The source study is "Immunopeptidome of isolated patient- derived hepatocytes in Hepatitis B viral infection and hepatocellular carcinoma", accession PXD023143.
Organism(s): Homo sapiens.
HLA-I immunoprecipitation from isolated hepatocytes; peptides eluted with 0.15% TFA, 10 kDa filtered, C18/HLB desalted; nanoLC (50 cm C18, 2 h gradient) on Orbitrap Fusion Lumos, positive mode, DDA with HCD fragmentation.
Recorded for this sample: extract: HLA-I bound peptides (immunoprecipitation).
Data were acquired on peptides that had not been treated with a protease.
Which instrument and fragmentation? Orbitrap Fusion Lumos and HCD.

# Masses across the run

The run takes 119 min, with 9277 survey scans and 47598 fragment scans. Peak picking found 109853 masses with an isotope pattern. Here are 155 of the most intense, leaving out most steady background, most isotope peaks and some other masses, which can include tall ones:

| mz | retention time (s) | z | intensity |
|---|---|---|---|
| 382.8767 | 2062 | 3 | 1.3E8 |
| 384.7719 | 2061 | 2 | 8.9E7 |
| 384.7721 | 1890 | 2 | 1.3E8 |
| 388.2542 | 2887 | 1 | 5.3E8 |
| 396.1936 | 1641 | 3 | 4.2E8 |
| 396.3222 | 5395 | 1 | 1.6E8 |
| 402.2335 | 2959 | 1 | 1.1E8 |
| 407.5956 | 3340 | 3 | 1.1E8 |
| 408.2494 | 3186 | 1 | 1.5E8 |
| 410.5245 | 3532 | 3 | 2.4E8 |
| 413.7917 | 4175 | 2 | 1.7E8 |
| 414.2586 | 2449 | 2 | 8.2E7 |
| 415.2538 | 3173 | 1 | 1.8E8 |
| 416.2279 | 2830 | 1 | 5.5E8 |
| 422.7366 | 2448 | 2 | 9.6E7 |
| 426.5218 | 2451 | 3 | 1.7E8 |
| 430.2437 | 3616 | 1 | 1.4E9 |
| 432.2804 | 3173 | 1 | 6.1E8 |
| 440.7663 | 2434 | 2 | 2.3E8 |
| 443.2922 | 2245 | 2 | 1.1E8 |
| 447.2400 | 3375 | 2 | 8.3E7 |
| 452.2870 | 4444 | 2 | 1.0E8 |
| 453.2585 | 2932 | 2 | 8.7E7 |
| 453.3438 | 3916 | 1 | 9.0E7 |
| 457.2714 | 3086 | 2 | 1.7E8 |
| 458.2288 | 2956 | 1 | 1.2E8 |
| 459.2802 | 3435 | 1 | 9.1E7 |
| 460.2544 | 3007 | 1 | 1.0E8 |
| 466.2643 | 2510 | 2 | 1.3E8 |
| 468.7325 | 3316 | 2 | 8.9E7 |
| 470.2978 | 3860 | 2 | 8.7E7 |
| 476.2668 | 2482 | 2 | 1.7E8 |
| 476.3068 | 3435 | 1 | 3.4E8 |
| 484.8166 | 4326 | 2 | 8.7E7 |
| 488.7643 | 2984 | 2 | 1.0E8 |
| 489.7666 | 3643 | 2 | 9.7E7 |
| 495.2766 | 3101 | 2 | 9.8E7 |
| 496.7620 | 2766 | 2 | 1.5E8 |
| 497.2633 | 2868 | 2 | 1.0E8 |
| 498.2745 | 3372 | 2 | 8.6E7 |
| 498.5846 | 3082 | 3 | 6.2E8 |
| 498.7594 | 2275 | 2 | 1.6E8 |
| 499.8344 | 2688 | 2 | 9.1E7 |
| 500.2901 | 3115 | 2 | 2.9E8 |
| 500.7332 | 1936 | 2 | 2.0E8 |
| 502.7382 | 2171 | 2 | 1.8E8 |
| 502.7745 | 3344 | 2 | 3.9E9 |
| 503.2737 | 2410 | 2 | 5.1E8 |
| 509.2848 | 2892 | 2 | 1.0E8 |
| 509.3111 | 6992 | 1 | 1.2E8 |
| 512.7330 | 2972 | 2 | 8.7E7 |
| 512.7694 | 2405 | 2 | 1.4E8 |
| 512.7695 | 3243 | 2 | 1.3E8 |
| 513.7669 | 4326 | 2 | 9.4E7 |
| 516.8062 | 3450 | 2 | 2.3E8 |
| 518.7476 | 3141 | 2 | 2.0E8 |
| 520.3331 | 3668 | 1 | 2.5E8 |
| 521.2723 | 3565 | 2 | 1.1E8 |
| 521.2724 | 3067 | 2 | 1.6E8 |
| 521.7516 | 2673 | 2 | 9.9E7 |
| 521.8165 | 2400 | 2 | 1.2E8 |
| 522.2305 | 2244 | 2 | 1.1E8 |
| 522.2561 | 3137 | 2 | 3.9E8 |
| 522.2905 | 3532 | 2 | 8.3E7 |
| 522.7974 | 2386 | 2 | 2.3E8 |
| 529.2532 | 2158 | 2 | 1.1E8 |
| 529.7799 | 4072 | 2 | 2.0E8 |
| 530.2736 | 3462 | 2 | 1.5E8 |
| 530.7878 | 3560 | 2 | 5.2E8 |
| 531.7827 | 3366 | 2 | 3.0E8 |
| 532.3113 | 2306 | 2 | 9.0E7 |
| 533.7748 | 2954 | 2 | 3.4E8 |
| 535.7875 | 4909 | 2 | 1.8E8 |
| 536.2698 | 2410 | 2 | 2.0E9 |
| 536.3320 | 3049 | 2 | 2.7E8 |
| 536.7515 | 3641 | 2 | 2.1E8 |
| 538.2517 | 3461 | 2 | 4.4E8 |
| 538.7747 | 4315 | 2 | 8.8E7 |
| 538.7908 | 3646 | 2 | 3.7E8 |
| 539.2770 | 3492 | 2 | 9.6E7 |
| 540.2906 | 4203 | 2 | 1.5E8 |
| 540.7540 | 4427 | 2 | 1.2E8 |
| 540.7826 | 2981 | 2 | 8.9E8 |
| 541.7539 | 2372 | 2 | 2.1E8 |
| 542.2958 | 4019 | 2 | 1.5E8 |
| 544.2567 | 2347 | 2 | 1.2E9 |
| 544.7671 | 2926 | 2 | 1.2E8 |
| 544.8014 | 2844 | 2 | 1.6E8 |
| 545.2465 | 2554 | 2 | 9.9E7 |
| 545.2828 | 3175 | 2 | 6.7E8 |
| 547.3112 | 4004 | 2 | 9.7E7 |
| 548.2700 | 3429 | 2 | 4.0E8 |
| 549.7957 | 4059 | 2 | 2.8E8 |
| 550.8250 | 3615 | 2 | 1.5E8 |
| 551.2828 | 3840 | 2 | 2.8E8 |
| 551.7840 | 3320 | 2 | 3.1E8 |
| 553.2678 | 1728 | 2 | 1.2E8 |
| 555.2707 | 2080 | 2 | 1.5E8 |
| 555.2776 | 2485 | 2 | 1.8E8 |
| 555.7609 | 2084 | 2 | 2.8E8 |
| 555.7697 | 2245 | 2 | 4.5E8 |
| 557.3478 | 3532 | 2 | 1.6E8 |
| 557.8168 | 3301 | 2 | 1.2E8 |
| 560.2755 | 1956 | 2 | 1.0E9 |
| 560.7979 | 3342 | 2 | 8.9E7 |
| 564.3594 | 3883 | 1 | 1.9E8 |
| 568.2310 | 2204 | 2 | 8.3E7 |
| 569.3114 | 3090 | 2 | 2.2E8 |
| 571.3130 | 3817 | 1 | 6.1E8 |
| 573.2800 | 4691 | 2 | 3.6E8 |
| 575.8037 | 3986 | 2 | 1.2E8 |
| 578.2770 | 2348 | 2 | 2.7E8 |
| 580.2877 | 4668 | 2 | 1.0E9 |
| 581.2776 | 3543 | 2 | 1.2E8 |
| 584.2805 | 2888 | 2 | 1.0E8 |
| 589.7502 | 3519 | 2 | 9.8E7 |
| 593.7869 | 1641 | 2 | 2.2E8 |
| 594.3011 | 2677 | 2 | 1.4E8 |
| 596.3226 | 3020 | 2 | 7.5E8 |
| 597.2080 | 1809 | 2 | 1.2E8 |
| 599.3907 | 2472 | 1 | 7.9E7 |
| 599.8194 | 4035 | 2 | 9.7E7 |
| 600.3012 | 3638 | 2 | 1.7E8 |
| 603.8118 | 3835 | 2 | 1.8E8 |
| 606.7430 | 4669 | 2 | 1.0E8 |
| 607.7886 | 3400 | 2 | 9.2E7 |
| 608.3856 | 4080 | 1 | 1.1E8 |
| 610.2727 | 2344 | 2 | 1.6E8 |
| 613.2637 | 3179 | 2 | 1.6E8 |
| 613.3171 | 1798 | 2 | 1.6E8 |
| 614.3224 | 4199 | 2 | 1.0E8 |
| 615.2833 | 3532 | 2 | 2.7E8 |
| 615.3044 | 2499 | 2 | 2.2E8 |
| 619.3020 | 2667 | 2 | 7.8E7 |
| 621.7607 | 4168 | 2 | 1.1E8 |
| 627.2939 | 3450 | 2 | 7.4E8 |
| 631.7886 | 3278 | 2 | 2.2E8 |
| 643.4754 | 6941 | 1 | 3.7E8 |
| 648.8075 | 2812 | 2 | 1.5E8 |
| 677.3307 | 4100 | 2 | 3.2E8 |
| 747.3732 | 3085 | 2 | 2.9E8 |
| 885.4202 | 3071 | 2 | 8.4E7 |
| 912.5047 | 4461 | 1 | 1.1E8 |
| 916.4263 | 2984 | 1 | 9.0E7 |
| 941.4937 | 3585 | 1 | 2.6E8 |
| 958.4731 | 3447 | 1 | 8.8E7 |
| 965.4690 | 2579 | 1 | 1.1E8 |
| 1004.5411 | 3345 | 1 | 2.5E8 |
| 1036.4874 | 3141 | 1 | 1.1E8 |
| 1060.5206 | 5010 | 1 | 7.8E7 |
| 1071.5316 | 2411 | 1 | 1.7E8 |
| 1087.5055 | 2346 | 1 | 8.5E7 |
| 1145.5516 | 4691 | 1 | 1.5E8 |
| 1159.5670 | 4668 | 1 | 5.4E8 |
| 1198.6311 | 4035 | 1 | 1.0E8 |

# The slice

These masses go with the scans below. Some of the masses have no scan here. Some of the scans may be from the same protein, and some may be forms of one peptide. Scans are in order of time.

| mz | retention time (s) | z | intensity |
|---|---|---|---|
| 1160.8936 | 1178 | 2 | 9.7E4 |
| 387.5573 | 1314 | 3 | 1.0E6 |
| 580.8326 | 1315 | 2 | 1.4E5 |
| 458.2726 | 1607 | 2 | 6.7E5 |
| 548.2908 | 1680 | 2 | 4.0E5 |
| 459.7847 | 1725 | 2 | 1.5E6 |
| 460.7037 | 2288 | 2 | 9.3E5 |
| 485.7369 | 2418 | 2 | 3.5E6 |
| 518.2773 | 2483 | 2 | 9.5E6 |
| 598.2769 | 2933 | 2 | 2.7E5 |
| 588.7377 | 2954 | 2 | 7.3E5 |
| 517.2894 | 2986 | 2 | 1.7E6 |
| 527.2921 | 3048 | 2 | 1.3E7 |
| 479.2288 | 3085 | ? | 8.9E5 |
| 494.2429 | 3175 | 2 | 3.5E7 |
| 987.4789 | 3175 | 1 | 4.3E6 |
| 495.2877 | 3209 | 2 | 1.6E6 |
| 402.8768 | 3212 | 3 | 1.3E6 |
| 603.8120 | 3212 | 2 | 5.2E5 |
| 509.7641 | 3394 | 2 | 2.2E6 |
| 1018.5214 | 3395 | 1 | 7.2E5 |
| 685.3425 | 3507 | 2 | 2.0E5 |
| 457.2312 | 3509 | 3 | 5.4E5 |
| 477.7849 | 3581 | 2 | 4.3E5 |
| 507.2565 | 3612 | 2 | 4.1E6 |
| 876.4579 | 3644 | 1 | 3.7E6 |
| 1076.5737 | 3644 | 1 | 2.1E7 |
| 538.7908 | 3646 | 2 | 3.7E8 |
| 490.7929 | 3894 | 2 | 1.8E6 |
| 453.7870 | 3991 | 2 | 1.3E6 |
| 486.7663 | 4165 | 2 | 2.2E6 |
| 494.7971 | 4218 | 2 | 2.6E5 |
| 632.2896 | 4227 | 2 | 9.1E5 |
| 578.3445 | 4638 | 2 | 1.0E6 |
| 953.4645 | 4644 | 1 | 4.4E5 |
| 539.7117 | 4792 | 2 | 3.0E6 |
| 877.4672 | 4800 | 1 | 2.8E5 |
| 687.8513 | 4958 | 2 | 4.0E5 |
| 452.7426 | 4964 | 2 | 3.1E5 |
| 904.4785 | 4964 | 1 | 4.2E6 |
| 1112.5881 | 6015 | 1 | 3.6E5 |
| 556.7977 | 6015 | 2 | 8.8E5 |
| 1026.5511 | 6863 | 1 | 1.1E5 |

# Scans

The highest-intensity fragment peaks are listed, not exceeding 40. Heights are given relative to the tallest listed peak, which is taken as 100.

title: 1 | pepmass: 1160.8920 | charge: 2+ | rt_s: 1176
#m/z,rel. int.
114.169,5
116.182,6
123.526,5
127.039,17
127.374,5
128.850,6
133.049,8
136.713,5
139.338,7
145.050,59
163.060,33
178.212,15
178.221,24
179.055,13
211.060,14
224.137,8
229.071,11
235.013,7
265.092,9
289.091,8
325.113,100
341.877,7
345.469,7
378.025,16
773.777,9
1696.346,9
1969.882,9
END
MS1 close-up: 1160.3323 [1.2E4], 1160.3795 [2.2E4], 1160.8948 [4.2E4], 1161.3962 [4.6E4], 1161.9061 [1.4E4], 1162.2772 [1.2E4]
Ranking: no peptide assigned

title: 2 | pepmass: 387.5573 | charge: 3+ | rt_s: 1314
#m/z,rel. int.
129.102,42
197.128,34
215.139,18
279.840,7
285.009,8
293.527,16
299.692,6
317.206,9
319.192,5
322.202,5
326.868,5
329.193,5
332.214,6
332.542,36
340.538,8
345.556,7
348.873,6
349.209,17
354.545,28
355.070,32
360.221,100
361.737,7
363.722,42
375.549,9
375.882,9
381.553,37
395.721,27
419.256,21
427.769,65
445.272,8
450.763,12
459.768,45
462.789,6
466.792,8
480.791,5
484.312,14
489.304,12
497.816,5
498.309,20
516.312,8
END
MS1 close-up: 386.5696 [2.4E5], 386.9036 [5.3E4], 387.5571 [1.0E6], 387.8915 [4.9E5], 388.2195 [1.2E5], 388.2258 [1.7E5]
Ranking:
1. ELKQRLRAM[+15.9949], probability 0.99
Protein: 5-formyltetrahydrofolate cyclo-ligase (MTHFS, P49914)
Fragment assignments: a2 = 215.139, b5-H2O++ = 319.192, y3-CH4SO = 329.193, y6-CH4SO++ = 363.722, precursor-H2O+++ = 381.553, y6++ = 395.721, y7-CH4SO++ = 427.769, y7++ = 459.768, b7++ = 462.789, y8-CH4SO++ = 484.312, b8-H2O++ = 489.304, b8++ = 498.309, y8++ = 516.312

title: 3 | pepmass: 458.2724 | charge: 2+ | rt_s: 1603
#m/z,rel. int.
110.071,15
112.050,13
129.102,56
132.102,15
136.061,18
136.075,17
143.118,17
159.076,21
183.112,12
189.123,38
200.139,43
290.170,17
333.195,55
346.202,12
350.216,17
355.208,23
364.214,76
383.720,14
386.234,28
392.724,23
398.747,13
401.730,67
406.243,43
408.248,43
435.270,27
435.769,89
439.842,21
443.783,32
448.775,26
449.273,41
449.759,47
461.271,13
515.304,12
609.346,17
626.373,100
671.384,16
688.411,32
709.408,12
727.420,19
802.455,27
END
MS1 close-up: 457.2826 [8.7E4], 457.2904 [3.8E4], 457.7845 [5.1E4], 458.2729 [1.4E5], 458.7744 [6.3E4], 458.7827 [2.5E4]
Ranking:
1. NLRNKTGL, probability 0.98
Protein: DCC-interacting protein 13-beta (APPL2, Q8NEU8)
Fragment assignments: y1 = 132.102, int. TG = 159.076, y2 = 189.123, a2 = 200.139, y3 = 290.170, b6-H2O++ = 355.208, b6++ = 364.214, b7-H2O++ = 383.720, b7++ = 392.724, precursor-NH3++ = 449.759, b5-NH3 = 609.346, b5 = 626.373, y6-NH3 = 671.384, y6 = 688.411, b6-H2O = 709.408, b6 = 727.420

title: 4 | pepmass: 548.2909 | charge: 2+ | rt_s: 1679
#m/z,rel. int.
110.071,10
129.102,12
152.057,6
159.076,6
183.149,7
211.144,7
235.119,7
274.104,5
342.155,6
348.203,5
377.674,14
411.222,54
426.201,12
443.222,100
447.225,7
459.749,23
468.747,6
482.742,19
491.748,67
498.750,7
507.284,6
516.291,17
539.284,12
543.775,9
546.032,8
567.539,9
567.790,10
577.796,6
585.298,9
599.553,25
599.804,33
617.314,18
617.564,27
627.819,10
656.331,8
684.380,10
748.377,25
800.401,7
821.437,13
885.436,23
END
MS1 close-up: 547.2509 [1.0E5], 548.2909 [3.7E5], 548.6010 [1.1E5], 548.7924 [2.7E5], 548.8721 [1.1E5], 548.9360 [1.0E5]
Ranking:
1. LPHNRM[+15.9949]QAL, probability 0.90
Protein: E3 ubiquitin-protein ligase RNF31 (RNF31, Q96EP0)
Fragment assignments: H immonium = 110.071, a2 = 183.149, b2 = 211.144, int. PH = 235.119, b3 = 348.203, y7-CH4SO++ = 411.222, y7++ = 443.222, b7++ = 447.225, y8-CH4SO++ = 459.749, b8++ = 482.742, y8++ = 491.748, precursor-CH4SO++ = 516.291, precursor-H2O++ = 539.284, y5-NH3 = 617.314, y6-CH4SO = 684.380, y6 = 748.377, y7-CH4SO = 821.437, y7 = 885.436

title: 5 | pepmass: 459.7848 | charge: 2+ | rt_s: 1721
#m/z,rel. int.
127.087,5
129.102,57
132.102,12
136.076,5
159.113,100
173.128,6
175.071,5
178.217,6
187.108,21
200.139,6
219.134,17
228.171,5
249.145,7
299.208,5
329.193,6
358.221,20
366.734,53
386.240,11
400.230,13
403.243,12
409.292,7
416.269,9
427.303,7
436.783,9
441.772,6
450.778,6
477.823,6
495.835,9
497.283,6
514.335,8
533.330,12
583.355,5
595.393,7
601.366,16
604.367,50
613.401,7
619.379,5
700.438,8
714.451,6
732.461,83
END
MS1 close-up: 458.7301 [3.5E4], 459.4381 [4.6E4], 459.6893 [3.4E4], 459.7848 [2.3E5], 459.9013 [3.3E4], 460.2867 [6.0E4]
Ranking:
1. SVKAKVSSI, probability 0.99
Protein: Rap guanine nucleotide exchange factor 5 (RAPGEF5, Q92565)
Fragment assignments: y1 = 132.102, a2 = 159.113, int. SS = 175.071, b2 = 187.108, int. KA = 200.139, y2 = 219.134, int. VK = 228.171, int. VKA = 299.208, y7-NH3++ = 358.221, y7++ = 366.734, b4 = 386.240, y8++ = 416.269, int. VKAK = 427.303, precursor-H2O++ = 450.778, b5 = 514.335, y5 = 533.330, b6-H2O = 595.393, y6 = 604.367, b6 = 613.401, b7 = 700.438, y7-H2O = 714.451, y7 = 732.461

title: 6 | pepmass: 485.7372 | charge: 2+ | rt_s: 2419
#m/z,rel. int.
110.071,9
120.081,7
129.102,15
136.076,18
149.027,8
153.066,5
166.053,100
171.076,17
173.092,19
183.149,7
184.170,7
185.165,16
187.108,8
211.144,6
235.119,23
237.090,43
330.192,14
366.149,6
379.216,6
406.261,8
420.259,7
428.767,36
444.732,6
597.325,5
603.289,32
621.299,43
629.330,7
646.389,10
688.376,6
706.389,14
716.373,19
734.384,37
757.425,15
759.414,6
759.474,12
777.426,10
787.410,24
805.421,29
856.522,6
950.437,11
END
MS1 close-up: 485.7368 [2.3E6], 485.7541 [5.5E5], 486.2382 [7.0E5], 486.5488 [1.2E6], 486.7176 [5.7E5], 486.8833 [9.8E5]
Ranking:
1. HPLSADIAM[+15.9949], probability 0.99
Protein: B-cell lymphoma 3 protein (BCL3, P20749)
Fragment assignments: H immonium = 110.071, y1 = 166.053, y2-CH4SO = 173.092, int. PL-CO = 183.149, int. PL = 211.144, b2 = 235.119, y2 = 237.090, b3-H2O = 330.192, int. PLSADI = 597.325, b6-H2O = 603.289, b6 = 621.299, a7 = 706.389, b7-H2O = 716.373, b7 = 734.384, a8 = 777.426, b8-H2O = 787.410, b8 = 805.421

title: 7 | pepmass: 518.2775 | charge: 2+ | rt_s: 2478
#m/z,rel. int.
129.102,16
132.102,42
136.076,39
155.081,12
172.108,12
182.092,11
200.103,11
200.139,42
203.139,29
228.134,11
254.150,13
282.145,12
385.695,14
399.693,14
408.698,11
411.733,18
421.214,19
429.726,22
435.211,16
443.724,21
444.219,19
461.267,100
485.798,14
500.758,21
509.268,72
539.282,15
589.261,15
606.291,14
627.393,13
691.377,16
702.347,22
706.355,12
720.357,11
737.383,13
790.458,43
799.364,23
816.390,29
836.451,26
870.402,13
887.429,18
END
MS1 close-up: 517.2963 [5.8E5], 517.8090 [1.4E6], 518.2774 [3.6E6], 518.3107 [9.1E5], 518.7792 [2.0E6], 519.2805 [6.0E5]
Ranking:
1. QAVKEYNAL, probability 0.99
Protein: Mth938 domain-containing protein (AAMDC, Q9H7C9)
Fragment assignments: y1 = 132.102, Y immonium = 136.076, a2 = 172.108, b2-H2O = 182.092, b2 = 200.103, y2 = 203.139, b3-NH3 = 282.145, b7-NH3++ = 408.698, b8-H2O++ = 443.724, b8-NH3++ = 444.219, precursor-H2O++ = 509.268, b5-NH3 = 539.282, b6-NH3 = 702.347, y6-NH3 = 720.357, y6 = 737.383, b7-NH3 = 816.390, y7 = 836.451, b8-NH3 = 887.429

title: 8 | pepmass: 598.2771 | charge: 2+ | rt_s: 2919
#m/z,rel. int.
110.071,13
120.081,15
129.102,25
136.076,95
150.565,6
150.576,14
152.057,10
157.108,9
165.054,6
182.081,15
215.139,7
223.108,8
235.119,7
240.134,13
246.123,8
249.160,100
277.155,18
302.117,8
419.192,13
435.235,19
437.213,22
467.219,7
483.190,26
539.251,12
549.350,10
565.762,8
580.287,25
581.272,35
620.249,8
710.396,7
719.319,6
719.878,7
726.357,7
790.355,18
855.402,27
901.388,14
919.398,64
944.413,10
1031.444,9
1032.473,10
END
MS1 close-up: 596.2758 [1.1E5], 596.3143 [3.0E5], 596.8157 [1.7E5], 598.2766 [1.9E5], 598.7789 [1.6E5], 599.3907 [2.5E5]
Ranking:
1. YIEAVHPGM[+15.9949]Y, probability 0.99
Protein: ATP-binding cassette sub-family A member 2 (ABCA2, Q9BZC7)
Fragment assignments: H immonium = 110.071, Y immonium = 136.076, y1 = 182.081, int. HP = 235.119, a2 = 249.160, b2 = 277.155, int. PGM[+15.9949] = 302.117, y4-CH4SO = 419.192, int. EAVH = 437.213, y4 = 483.190, y5 = 620.249, y6 = 719.319, y7-CH4SO = 726.357, y7 = 790.355, y8-CH4SO = 855.402, y8-H2O = 901.388, y8 = 919.398, y9 = 1032.473

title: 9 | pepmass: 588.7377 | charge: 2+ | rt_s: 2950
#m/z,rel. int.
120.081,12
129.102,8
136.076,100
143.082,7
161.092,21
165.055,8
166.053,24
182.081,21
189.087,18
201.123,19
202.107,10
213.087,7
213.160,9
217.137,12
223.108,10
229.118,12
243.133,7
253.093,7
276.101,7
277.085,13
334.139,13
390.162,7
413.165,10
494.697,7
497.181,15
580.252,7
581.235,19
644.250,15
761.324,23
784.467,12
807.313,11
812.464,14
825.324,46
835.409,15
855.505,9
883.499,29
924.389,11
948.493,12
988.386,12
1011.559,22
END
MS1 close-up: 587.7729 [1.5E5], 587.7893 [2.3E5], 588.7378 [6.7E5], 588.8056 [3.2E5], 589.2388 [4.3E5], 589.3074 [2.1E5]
Ranking:
1. TSYPM[+15.9949]HDFY, probability 0.99
Protein: F-box only protein 11 (FBXO11, Q86XK2)
Fragment assignments: F immonium = 120.081, Y immonium = 136.076, a2 = 161.092, y1 = 182.081, b2 = 189.087, int. HD = 253.093, b3-H2O = 334.139, y6++ = 413.165, y7++ = 494.697, int. PM[+15.9949]HD = 497.181, y4 = 581.235, int. PM[+15.9949]HDF = 644.250, y6-CH4SO = 761.324, y6-H2O = 807.313, y6 = 825.324, y7-CH4SO = 924.389, y7 = 988.386

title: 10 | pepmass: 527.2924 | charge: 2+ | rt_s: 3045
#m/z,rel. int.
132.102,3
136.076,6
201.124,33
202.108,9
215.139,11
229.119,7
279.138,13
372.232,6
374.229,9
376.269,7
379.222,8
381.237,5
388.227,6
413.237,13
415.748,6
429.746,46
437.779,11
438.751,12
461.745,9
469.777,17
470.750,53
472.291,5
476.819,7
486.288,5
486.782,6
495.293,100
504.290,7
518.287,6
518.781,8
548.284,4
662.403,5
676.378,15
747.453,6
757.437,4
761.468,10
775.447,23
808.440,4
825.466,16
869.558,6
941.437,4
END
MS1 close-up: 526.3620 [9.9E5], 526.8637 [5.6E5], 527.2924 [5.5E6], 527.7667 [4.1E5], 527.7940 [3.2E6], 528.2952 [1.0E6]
Ranking:
1. DLYRKVM[+15.9949]L, probability 0.99
Protein: Zinc finger protein 430 (ZNF430, Q9H8G1) (or a close relative)
Fragment assignments: y1 = 132.102, Y immonium = 136.076, a2 = 201.124, y2-CH4SO = 215.139, b2 = 229.119, y2 = 279.138, b6-H2O++ = 379.222, y6-CH4SO++ = 381.237, b6++ = 388.227, y6++ = 413.237, y7-CH4SO++ = 437.779, b7++ = 461.745, y7++ = 469.777, precursor-CH4SO++ = 495.293, precursor-H2O++ = 518.287, precursor-NH3++ = 518.781, b4 = 548.284, y5 = 662.403, b5 = 676.378, a6 = 747.453, b6-H2O = 757.437, y6-CH4SO = 761.468, b6 = 775.447, y6-NH3 = 808.440, y6 = 825.466

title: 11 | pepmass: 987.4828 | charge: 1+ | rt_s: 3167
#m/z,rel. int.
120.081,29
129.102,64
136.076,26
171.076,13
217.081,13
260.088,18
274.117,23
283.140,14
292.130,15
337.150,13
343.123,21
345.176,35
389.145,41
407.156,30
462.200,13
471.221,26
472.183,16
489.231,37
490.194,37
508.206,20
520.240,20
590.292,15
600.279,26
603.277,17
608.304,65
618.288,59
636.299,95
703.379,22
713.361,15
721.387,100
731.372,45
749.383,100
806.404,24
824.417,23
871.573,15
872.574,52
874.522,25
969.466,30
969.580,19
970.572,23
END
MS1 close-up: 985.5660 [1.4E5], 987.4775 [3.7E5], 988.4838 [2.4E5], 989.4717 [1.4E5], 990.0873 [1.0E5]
Ranking:
1. KTDGSFIGY, probability 0.99
Protein: RAC-gamma serine/threonine-protein kinase (AKT3, Q9Y243)
Fragment assignments: F immonium = 120.081, Y immonium = 136.076, int. DGS = 260.088, int. GSF-H2O = 274.117, int. GSF = 292.130, b3 = 345.176, int. DGSF = 407.156, b5-H2O = 471.221, b5 = 489.231, a6 = 608.304, b6-H2O = 618.288, b6 = 636.299, a7 = 721.387, b7-H2O = 731.372, b7 = 749.383, b8 = 806.404, precursor-H2O = 969.466

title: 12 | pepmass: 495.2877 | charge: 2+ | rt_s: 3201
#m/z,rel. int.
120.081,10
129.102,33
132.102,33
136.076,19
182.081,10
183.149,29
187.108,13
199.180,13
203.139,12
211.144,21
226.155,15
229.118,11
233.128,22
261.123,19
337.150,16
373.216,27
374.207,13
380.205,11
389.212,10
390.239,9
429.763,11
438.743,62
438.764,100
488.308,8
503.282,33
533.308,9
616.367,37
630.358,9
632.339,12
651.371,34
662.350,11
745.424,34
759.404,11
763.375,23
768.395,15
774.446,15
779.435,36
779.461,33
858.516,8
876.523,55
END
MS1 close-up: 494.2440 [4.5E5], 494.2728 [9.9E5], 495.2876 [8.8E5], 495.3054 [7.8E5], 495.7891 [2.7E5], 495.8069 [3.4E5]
Ranking:
1. LPYIKQEV, probability 0.98
Protein: DNA-directed RNA polymerase II subunit RPB2 (POLR2B, P30876)
Fragment assignments: Y immonium = 136.076, a2 = 183.149, b2 = 211.144, y2-H2O = 229.118, b3 = 374.207, y7++ = 438.743, y4 = 503.282, int. YIKQ = 533.308, y5 = 616.367, int. PYIKQ = 630.358, int. PYIKQE = 759.404, y6 = 779.435

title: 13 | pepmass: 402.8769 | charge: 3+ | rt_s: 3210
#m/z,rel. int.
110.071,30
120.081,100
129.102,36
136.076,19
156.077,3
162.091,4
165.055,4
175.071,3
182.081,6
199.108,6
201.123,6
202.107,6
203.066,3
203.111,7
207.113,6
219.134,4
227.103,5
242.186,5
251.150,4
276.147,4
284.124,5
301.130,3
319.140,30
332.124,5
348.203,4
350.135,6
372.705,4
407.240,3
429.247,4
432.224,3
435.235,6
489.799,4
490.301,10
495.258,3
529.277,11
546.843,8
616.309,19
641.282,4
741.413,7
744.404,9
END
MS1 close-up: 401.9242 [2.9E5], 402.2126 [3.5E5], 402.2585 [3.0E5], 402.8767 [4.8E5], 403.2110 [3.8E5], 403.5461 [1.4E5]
Ranking:
1. FSDLKSPLHY, probability 0.99
Protein: Type 2 lactosamine alpha-2,3-sialyltransferase (ST3GAL6, Q9Y274)
Fragment assignments: H immonium = 110.071, F immonium = 120.081, Y immonium = 136.076, int. SD-CO = 175.071, y1 = 182.081, int. SD = 203.066, a2 = 207.113, int. LK = 242.186, int. LH = 251.150, y2-H2O = 301.130, y2 = 319.140, b3-H2O = 332.124, int. PLH = 348.203, b3 = 350.135, y6++ = 372.705, y7++ = 429.247, y3 = 432.224, int. SPLH = 435.235, y4 = 529.277, y5 = 616.309, y6 = 744.404

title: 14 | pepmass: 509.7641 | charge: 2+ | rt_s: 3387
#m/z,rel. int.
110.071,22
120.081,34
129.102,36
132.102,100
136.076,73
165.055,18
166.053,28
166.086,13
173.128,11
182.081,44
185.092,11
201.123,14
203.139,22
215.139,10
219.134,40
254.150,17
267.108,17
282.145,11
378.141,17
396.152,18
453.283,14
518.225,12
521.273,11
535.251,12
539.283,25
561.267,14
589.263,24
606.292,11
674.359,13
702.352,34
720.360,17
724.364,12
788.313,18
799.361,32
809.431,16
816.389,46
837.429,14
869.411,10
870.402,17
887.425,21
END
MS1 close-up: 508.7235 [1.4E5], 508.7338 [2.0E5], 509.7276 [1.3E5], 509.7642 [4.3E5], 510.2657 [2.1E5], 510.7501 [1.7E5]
Ranking:
1. [-17.0265]-QAVKEYNAL, probability 0.99
Protein: Mth938 domain-containing protein (AAMDC, Q9H7C9)
Fragment assignments: y1 = 132.102, Y immonium = 136.076, y2 = 203.139, a3 = 254.150, b3 = 282.145, b5-H2O = 521.273, int. KEYN = 535.251, b5 = 539.283, b6 = 702.352, y6-NH3 = 720.360, b7-NH3 = 799.361, b7 = 816.389, b8-H2O = 869.411, b8-NH3 = 870.402, b8 = 887.425

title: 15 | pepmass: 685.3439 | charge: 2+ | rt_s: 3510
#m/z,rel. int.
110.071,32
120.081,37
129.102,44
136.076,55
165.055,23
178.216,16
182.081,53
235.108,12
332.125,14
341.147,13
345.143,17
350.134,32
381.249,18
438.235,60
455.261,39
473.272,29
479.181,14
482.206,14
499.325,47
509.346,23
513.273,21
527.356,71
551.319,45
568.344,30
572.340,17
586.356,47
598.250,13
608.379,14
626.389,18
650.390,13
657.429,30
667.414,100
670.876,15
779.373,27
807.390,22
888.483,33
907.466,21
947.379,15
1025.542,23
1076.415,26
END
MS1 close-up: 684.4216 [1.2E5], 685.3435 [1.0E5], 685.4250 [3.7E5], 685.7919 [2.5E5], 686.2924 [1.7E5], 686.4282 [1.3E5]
Against scan 13, the neutral mass is about 163.06 Da heavier. Shared peaks include scan 13's b3 and y1. Shifted by that mass: that scan's y2 to 482.206 (y3 here), y5 to 779.373 (y6 here), y6 to 907.466 (y7 here).
Ranking:
1. FSDLKSPLHYY, probability 0.99
Protein: Type 2 lactosamine alpha-2,3-sialyltransferase (ST3GAL6, Q9Y274)
Fragment assignments: H immonium = 110.071, F immonium = 120.081, Y immonium = 136.076, y1 = 182.081, b2 = 235.108, b3-H2O = 332.125, y2 = 345.143, b3 = 350.134, y3 = 482.206, b9++ = 513.273, y6 = 779.373, b8 = 888.483, y7 = 907.466, b9 = 1025.542

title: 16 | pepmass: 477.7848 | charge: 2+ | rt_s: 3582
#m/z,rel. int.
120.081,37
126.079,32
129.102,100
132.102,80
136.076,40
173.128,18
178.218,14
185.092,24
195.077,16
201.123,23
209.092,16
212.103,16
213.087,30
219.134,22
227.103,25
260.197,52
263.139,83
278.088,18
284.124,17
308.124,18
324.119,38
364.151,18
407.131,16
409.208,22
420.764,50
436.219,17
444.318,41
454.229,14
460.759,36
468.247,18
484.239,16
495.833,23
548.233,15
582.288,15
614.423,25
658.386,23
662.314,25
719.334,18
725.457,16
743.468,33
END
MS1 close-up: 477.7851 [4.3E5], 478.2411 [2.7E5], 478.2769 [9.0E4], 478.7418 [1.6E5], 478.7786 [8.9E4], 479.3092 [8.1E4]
Ranking:
1. NPEAVAIKL, probability 0.99
Protein: DCC-interacting protein 13-beta (APPL2, Q8NEU8)
Fragment assignments: y1 = 132.102, b2-NH3 = 195.077, b2 = 212.103, y2 = 260.197, b3-NH3 = 324.119, y8++ = 420.764, y4 = 444.318, int. PEAVA = 468.247, b6 = 582.288, y6 = 614.423, y7-H2O = 725.457, y7 = 743.468

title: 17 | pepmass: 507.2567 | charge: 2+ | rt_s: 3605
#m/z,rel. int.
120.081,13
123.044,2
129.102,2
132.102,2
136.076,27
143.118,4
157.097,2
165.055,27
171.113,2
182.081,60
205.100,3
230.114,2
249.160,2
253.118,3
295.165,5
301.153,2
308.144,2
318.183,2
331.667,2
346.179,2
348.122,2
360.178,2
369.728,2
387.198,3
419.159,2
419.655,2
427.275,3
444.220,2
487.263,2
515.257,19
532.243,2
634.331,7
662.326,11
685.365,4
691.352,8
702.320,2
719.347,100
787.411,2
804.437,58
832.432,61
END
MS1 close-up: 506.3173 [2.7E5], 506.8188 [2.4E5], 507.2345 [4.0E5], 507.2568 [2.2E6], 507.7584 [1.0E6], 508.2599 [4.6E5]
Ranking:
1. RTEGAFGLY, probability 0.99
Protein: Mitochondrial adenyl nucleotide antiporter SLC25A25 (SLC25A25, Q6KCM7)
Fragment assignments: F immonium = 120.081, Y immonium = 136.076, int. GL-CO = 143.118, int. GL = 171.113, y1 = 182.081, y2 = 295.165, int. FGL = 318.183, b6++ = 331.667, b7++ = 360.178, b3 = 387.198, b4 = 444.220, a5 = 487.263, b5 = 515.257, a6 = 634.331, b6 = 662.326, a7 = 691.352, b7-NH3 = 702.320, b7 = 719.347, a8 = 804.437, b8 = 832.432

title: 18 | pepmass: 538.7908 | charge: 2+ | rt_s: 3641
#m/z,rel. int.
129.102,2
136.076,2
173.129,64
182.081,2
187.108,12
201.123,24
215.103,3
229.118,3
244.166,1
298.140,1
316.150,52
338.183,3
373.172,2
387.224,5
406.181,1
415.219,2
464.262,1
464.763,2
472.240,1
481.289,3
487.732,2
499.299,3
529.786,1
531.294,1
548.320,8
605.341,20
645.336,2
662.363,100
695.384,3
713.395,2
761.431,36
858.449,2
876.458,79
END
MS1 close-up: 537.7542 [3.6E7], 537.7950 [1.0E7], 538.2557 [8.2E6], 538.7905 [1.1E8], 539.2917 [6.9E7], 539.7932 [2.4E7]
Ranking:
1. SLDVGGPLRY, probability 0.99
Protein: Peroxisomal membrane protein 2 (PXMP2, Q9NR77)
Fragment assignments: Y immonium = 136.076, a2 = 173.129, y1 = 182.081, int. DV-CO = 187.108, b2 = 201.123, int. DV = 215.103, int. LD = 229.118, b3-H2O = 298.140, b3 = 316.150, y2 = 338.183, a4 = 387.224, b4 = 415.219, b5 = 472.240, precursor-H2O++ = 529.786, y4-NH3 = 531.294, y4 = 548.320, y5 = 605.341, y6-NH3 = 645.336, y6 = 662.363, y7 = 761.431, y8-H2O = 858.449, y8 = 876.458

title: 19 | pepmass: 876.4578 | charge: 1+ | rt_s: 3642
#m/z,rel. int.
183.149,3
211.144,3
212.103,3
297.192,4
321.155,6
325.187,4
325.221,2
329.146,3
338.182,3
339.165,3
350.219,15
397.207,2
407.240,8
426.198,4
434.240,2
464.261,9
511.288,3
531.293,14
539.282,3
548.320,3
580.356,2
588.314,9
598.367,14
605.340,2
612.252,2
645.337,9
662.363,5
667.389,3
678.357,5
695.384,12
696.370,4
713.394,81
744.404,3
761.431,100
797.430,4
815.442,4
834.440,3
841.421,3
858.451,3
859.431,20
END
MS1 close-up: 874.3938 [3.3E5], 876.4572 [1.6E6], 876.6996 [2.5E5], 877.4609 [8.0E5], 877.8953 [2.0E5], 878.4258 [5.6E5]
Compared with scan 18, this peptide measures about 200.12 Da lighter. Recurring here: that scan's y2, y4, y5, y6 and y7.
Ranking:
1. DVGGPLRY, probability 0.99
Protein: Peroxisomal membrane protein 2 (PXMP2, Q9NR77)
Fragment assignments: int. PL-CO = 183.149, int. PL = 211.144, int. GGP = 212.103, int. GGPL = 325.187, b4 = 329.146, y2 = 338.182, b5 = 426.198, a6 = 511.288, y4-NH3 = 531.293, b6 = 539.282, y4 = 548.320, y5-NH3 = 588.314, y5 = 605.340, y6-NH3 = 645.337, y6 = 662.363, a7 = 667.389, b7-NH3 = 678.357, b7 = 695.384, y7-NH3 = 744.404, y7 = 761.431, precursor-H2O = 858.451, precursor-NH3 = 859.431

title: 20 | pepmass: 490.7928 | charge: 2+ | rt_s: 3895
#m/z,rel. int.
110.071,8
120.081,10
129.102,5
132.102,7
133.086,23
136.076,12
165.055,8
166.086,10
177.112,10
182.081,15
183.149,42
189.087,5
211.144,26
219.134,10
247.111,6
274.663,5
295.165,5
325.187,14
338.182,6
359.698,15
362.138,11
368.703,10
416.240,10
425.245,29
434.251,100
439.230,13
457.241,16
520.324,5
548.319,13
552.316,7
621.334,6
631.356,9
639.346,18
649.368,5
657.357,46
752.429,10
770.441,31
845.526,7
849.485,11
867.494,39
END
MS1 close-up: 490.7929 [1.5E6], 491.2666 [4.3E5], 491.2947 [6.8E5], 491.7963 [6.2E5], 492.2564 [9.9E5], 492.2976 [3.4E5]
Ranking:
1. IPISLHTSL, probability 0.99
Protein: Protein PRRC2B (PRRC2B, Q5JSZ5)
Fragment assignments: H immonium = 110.071, y1 = 132.102, a2 = 183.149, int. TS = 189.087, b2 = 211.144, y2 = 219.134, int. SLH = 338.182, b8-H2O++ = 416.240, b8++ = 425.245, y8++ = 434.251, y4-H2O = 439.230, y4 = 457.241, int. PISLH = 548.319, y5-H2O = 552.316, y6-H2O = 639.346, int. PISLHT = 649.368, y6 = 657.357, y7-H2O = 752.429, y7 = 770.441, b8 = 849.485, y8 = 867.494

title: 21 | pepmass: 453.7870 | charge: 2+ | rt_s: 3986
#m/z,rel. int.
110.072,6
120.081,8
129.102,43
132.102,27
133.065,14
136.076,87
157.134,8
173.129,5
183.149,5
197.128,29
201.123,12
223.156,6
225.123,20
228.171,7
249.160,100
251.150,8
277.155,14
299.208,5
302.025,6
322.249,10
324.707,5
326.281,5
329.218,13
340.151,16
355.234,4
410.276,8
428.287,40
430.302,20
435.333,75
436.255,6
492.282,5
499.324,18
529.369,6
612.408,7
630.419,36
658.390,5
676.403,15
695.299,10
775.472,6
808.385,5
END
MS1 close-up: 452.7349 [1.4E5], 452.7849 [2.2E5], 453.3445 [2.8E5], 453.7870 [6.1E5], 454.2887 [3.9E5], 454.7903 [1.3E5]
Ranking:
1. YITVKVAL, probability 0.90
Protein: M-phase phosphoprotein 8 (MPHOSPH8, Q99549)
Fragment assignments: y1 = 132.102, Y immonium = 136.076, int. TV-CO = 173.129, int. TV = 201.123, int. VK = 228.171, a2 = 249.160, b2 = 277.155, int. KVA = 299.208, int. TVK = 329.218, int. TVKV = 428.287, y4 = 430.302, y5 = 529.369, y6-H2O = 612.408, y6 = 630.419, b7 = 775.472

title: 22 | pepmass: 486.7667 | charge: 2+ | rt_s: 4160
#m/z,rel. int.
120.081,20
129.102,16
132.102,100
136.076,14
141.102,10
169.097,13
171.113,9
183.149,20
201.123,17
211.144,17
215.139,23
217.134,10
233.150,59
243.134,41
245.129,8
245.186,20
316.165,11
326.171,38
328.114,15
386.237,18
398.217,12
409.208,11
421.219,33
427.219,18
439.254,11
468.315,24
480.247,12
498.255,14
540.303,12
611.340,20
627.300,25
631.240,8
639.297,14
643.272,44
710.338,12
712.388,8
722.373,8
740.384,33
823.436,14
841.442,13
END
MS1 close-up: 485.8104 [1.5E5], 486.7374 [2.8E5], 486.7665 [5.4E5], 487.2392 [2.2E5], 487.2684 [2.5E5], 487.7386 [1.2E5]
Ranking:
1. LPLDTAETL, probability 0.80
2. IEGTPLETI, probability 0.20
Protein: Kelch domain-containing protein 8B (KLHDC8B, Q8IXV7), if the peptide is right
Fragment assignments (best match): y1 = 132.102, a2 = 183.149, b2 = 211.144, y2-H2O = 215.139, y2 = 233.150, int. PLD = 326.171, int. PLDT = 427.219, b4 = 439.254, int. PLDTA = 498.255, b5 = 540.303, b6 = 611.340, int. PLDTAE = 627.300, a7 = 712.388, b7-H2O = 722.373, b7 = 740.384

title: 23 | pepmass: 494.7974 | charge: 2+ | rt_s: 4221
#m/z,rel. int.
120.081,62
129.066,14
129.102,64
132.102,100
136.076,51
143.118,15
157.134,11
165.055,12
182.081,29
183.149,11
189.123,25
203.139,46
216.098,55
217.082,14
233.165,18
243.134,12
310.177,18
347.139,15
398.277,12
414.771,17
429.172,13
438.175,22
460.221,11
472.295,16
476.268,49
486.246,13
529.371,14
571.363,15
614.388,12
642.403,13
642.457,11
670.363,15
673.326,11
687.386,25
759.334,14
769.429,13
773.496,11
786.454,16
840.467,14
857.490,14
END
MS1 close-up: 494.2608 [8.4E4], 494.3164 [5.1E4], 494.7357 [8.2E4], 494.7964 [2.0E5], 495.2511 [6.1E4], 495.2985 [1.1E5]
Ranking:
1. TNMLKVVAL, probability 0.99
Protein: Transcription termination factor 2 (TTF2, Q9UNY4)
Fragment assignments: y1 = 132.102, y2 = 203.139, b2 = 216.098, b3 = 347.139, int. KVVA = 398.277, b4 = 460.221, int. MLKV = 472.295, y5 = 529.371, y6 = 642.457, b6-NH3 = 670.363, b6 = 687.386, b7-NH3 = 769.429, y7 = 773.496, b7 = 786.454, b8-NH3 = 840.467, b8 = 857.490

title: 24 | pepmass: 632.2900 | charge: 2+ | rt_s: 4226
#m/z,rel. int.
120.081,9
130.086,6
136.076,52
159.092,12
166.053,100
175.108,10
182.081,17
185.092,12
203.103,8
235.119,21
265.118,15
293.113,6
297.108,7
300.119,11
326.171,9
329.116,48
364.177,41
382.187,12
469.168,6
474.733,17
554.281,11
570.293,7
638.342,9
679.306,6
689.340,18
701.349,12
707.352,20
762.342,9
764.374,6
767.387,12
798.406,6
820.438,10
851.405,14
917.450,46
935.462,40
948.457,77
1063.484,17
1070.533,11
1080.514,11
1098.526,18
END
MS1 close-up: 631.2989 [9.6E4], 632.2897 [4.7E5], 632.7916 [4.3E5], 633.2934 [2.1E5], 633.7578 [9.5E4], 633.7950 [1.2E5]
Ranking:
1. HPFPIDIDYM[+15.9949], probability 0.99
Protein: Regulator of nonsense transcripts 2 (UPF2, Q9HAU5)
Fragment assignments: F immonium = 120.081, Y immonium = 136.076, y1 = 166.053, b2 = 235.119, y2-CH4SO = 265.118, int. PID = 326.171, y2 = 329.116, b3-H2O = 364.177, b3 = 382.187, int. PIDID = 554.281, int. PFPID = 570.293, b6-H2O = 689.340, b6 = 707.352, b7 = 820.438, b8-H2O = 917.450, b8 = 935.462, a9 = 1070.533, b9-H2O = 1080.514, b9 = 1098.526

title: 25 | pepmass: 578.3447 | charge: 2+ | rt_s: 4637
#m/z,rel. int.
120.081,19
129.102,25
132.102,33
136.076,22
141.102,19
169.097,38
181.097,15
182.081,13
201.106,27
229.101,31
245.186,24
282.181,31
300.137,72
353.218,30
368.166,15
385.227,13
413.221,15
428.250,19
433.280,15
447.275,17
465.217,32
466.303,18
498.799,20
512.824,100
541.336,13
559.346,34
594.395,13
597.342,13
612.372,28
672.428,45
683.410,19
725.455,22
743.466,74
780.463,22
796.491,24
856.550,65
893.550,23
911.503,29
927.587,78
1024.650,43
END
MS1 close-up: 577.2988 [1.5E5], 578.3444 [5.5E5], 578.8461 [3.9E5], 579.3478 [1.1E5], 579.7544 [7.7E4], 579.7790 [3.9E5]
Ranking:
1. MPALALKGELL, probability 0.99
Protein: Platelet-derived growth factor receptor beta (PDGFRB, P09619)
Fragment assignments: y1 = 132.102, int. PA-CO = 141.102, int. PA = 169.097, a2 = 201.106, b2 = 229.101, y2 = 245.186, int. PAL = 282.181, b3 = 300.137, int. PALA = 353.218, a4 = 385.227, b4 = 413.221, int. LKGE = 428.250, int. PALAL = 466.303, y10++ = 512.824, y5-H2O = 541.336, y5 = 559.346, int. PALALK = 594.395, b6 = 597.342, y6 = 672.428, y7-H2O = 725.455, y7 = 743.466, y8 = 856.550, b9 = 911.503, y9 = 927.587

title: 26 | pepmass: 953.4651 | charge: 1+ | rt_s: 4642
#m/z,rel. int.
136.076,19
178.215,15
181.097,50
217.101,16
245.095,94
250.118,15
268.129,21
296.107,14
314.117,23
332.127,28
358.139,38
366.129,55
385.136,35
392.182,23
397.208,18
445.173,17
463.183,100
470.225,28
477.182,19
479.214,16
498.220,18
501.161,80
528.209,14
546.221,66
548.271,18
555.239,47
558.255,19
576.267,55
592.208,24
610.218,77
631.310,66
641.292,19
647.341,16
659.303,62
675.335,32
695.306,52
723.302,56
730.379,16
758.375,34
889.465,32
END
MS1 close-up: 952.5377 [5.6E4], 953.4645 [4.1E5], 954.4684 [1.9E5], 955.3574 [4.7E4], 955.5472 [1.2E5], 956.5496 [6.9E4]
Ranking:
1. M[+15.9949]PSYDLVL, probability 0.99
Protein: NF-kappa-B-repressing factor (NKRF, O15226)
Fragment assignments: Y immonium = 136.076, b2-CH4SO = 181.097, a2 = 217.101, b2 = 245.095, b3-CH4SO = 268.129, b3 = 332.127, int. SYD = 366.129, int. YDL = 392.182, int. PSYD = 463.183, b4-H2O = 477.182, int. SYDL = 479.214, b5-CH4SO = 546.221, int. PSYDL = 576.267, b5-H2O = 592.208, b5 = 610.218, b6-CH4SO = 659.303, int. PSYDLV = 675.335, a6 = 695.306, b6 = 723.302, b7-CH4SO = 758.375, precursor-CH4SO = 889.465

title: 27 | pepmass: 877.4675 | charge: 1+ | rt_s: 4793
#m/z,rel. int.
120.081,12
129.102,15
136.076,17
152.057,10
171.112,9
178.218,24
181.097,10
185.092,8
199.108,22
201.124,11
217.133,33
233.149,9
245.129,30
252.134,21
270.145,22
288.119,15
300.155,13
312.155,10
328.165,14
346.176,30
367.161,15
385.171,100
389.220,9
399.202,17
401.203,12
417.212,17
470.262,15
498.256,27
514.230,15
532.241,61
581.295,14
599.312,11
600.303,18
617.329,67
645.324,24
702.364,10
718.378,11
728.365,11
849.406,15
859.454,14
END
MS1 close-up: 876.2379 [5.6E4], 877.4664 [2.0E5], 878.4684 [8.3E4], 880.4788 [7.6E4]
Ranking:
1. FPTADLTL, probability 0.99
Protein: Protein PRRC2B (PRRC2B, Q5JSZ5)
Fragment assignments: F immonium = 120.081, a2 = 217.133, y2 = 233.149, b2 = 245.129, int. PTA-H2O = 252.134, int. PTA = 270.145, int. TAD = 288.119, int. ADL = 300.155, b3 = 346.176, int. PTAD = 385.171, a4 = 389.220, b4-H2O = 399.202, int. TADL = 401.203, b4 = 417.212, int. PTADL = 498.256, b5-H2O = 514.230, b5 = 532.241, a6 = 617.329, b6 = 645.324, b7-H2O = 728.365, precursor-H2O = 859.454

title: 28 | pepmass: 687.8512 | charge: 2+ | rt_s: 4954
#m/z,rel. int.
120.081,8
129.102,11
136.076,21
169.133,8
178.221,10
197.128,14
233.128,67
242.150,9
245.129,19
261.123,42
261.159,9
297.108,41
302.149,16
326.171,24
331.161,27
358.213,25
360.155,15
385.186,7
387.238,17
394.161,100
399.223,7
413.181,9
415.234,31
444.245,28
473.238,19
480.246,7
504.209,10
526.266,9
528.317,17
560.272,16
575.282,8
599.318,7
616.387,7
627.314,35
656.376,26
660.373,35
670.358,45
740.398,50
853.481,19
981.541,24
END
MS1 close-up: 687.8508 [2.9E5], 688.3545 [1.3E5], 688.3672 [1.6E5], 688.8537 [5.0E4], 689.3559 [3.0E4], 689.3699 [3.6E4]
Ranking:
1. GPFPVELLQDIM[+15.9949], probability 0.90
Protein: Bactericidal permeability-increasing protein (BPI, P17213)
Fragment assignments: F immonium = 120.081, b3 = 302.149, int. PVE = 326.171, y3 = 394.161, int. FPVE = 473.238, y4-H2O = 504.209, a6 = 599.318, b6 = 627.314, b7 = 740.398, b8 = 853.481, b9 = 981.541

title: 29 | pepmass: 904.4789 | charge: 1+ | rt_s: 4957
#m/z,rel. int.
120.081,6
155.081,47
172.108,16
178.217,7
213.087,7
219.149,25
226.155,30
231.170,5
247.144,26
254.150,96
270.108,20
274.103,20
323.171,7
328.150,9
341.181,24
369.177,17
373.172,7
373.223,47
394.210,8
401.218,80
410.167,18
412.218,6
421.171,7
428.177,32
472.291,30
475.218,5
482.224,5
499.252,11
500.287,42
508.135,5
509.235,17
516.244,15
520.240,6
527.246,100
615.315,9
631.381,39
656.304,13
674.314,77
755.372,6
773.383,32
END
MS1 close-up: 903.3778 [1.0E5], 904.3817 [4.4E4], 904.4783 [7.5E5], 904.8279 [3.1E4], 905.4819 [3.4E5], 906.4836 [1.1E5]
Ranking:
1. SADPGVFVL, probability 0.99
Protein: Mitochondrial adenyl nucleotide antiporter SLC25A25 (SLC25A25, Q6KCM7)
Fragment assignments: F immonium = 120.081, y2 = 231.170, int. PGV = 254.150, int. DPG = 270.108, b3 = 274.103, int. DPGV = 369.177, int. PGVF = 401.218, b5-H2O = 410.167, b5 = 428.177, a6 = 499.252, int. PGVFV = 500.287, b6-H2O = 509.235, b6 = 527.246, y6 = 631.381, b7-H2O = 656.304, b7 = 674.314, b8-H2O = 755.372, b8 = 773.383

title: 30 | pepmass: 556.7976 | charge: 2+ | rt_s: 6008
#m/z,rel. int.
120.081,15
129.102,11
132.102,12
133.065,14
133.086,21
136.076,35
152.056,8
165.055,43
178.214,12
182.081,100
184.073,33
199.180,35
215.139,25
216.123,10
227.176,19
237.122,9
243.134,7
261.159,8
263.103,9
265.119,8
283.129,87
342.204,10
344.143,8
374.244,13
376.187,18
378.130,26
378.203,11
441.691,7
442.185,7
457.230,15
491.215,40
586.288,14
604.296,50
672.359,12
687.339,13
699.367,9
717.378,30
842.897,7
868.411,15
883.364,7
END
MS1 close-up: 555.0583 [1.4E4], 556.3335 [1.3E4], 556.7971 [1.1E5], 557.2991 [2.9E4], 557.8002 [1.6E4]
Ranking:
1. LLDDFLLTY, probability 0.99
Protein: Rap guanine nucleotide exchange factor 5 (RAPGEF5, Q92565)
Fragment assignments: F immonium = 120.081, Y immonium = 136.076, y1 = 182.081, a2 = 199.180, int. LT = 215.139, b2 = 227.176, int. FL = 261.159, int. DF = 263.103, y2-H2O = 265.119, y2 = 283.129, b3 = 342.204, int. LDD = 344.143, int. FLL = 374.244, int. DFL = 376.187, int. DDF = 378.130, y3-H2O = 378.203, b4 = 457.230, int. LDDF = 491.215, b5-H2O = 586.288, b5 = 604.296, b6-H2O = 699.367, b6 = 717.378, y7-H2O = 868.411

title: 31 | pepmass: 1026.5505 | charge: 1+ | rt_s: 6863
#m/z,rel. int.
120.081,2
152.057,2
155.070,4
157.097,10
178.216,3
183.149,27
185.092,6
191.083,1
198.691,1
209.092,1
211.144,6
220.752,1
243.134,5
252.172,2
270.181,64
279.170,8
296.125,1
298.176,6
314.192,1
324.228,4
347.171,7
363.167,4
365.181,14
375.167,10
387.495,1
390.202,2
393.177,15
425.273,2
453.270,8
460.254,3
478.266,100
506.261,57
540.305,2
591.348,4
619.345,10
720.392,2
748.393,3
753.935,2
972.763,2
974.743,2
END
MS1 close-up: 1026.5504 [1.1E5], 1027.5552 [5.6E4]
Ranking:
1. [-17.0265]-QPSPILEFL, probability 0.80
2. YQTIIELF, probability 0.15
Protein: DNA-directed RNA polymerase II subunit RPB2 (POLR2B, P30876), if the peptide is right
Fragment assignments (best match): F immonium = 120.081, b2 = 209.092, y2 = 279.170, b3 = 296.125, int. SPI = 298.176, int. PIL = 324.228, a4 = 365.181, b4-H2O = 375.167, y3-H2O = 390.202, b4 = 393.177, int. PILE = 453.270, a5 = 478.266, b5 = 506.261, a6 = 591.348, b6 = 619.345, a7 = 720.392, b7 = 748.393

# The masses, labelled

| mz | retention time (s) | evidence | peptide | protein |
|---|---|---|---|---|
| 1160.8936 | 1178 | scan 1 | no label | - |
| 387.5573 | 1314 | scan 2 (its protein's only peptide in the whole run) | ELKQRLRAM[+15.9949] | MTHFS (rests on one peptide) |
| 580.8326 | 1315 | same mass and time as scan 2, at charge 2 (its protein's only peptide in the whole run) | ELKQRLRAM[+15.9949] | MTHFS (rests on one peptide) |
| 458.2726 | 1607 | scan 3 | NLRNKTGL | APPL2 |
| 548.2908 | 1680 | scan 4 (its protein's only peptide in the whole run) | LPHNRM[+15.9949]QAL | RNF31 (rests on one peptide) |
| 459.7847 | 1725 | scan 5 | SVKAKVSSI | RAPGEF5 |
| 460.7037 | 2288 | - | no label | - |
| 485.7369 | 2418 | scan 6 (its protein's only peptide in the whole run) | HPLSADIAM[+15.9949] | BCL3 (rests on one peptide) |
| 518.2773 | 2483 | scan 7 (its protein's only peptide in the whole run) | QAVKEYNAL | AAMDC (rests on one peptide) |
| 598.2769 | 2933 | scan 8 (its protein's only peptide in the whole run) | YIEAVHPGM[+15.9949]Y | ABCA2 (rests on one peptide) |
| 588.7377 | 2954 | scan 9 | TSYPM[+15.9949]HDFY | FBXO11 |
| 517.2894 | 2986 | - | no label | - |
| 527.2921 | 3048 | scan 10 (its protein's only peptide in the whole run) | DLYRKVM[+15.9949]L | ZNF430 (or a close relative) (rests on one peptide) |
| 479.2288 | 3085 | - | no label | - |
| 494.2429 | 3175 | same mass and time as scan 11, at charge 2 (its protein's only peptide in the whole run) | KTDGSFIGY | AKT3 (rests on one peptide) |
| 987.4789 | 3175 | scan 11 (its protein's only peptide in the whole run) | KTDGSFIGY | AKT3 (rests on one peptide) |
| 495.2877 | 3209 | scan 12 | LPYIKQEV | POLR2B |
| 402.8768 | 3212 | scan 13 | FSDLKSPLHY | ST3GAL6 |
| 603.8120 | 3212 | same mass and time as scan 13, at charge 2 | FSDLKSPLHY | ST3GAL6 |
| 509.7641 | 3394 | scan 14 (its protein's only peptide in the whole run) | [-17.0265]-QAVKEYNAL | AAMDC (rests on one peptide) |
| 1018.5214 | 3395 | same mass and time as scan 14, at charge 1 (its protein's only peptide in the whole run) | [-17.0265]-QAVKEYNAL | AAMDC (rests on one peptide) |
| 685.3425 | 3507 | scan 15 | FSDLKSPLHYY | ST3GAL6 |
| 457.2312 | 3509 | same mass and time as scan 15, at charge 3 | FSDLKSPLHYY | ST3GAL6 |
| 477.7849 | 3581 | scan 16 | NPEAVAIKL | APPL2 |
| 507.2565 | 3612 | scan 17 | RTEGAFGLY | SLC25A25 |
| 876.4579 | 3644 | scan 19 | DVGGPLRY | PXMP2 |
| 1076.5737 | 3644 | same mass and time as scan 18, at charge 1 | SLDVGGPLRY | PXMP2 |
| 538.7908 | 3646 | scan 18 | SLDVGGPLRY | PXMP2 |
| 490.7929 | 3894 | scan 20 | IPISLHTSL | PRRC2B |
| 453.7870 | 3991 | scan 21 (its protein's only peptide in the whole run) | YITVKVAL | MPHOSPH8 (rests on one peptide) |
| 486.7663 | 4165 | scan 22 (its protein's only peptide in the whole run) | LPLDTAETL (uncertain) | KLHDC8B, if the peptide is right (rests on one peptide) |
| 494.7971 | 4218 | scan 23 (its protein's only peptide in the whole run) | TNMLKVVAL | TTF2 (rests on one peptide) |
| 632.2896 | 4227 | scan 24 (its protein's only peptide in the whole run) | HPFPIDIDYM[+15.9949] | UPF2 (rests on one peptide) |
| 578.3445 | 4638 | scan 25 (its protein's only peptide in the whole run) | MPALALKGELL | PDGFRB (rests on one peptide) |
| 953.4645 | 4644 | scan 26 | M[+15.9949]PSYDLVL | NKRF |
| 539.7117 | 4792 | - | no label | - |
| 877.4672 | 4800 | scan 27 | FPTADLTL | PRRC2B |
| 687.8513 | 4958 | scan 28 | GPFPVELLQDIM[+15.9949] | BPI |
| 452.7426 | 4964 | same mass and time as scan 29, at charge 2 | SADPGVFVL | SLC25A25 |
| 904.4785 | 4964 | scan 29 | SADPGVFVL | SLC25A25 |
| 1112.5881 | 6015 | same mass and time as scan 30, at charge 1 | LLDDFLLTY | RAPGEF5 |
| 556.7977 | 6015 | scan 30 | LLDDFLLTY | RAPGEF5 |
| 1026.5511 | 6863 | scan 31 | [-17.0265]-QPSPILEFL (uncertain) | POLR2B, if the peptide is right |

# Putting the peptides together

- Scans 3 and 16: 2 peptides of DCC-interacting protein 13-beta (APPL2, Q8NEU8). These scans cover residues 285-292 and 382-390 of its 664 residues.
- Scans 5 and 30: 2 peptides of Rap guanine nucleotide exchange factor 5 (RAPGEF5, Q92565). These scans cover residues 101-109 and 256-264 of its 580 residues.
- Scans 13 and 15: 2 peptides of Type 2 lactosamine alpha-2,3-sialyltransferase (ST3GAL6, Q9Y274). These scans cover residues 283-293 of its 331 residues.
- Scans 17 and 29: 2 peptides of Mitochondrial adenyl nucleotide antiporter SLC25A25 (SLC25A25, Q6KCM7). These scans cover residues 372-380 and 428-436 of its 469 residues.
- Scans 18 and 19: 2 peptides of Peroxisomal membrane protein 2 (PXMP2, Q9NR77). These scans cover residues 66-75 of its 195 residues.
- Scans 20 and 27: 2 peptides of Protein PRRC2B (PRRC2B, Q5JSZ5). These scans cover residues 1847-1854 and 1959-1967 of its 2229 residues.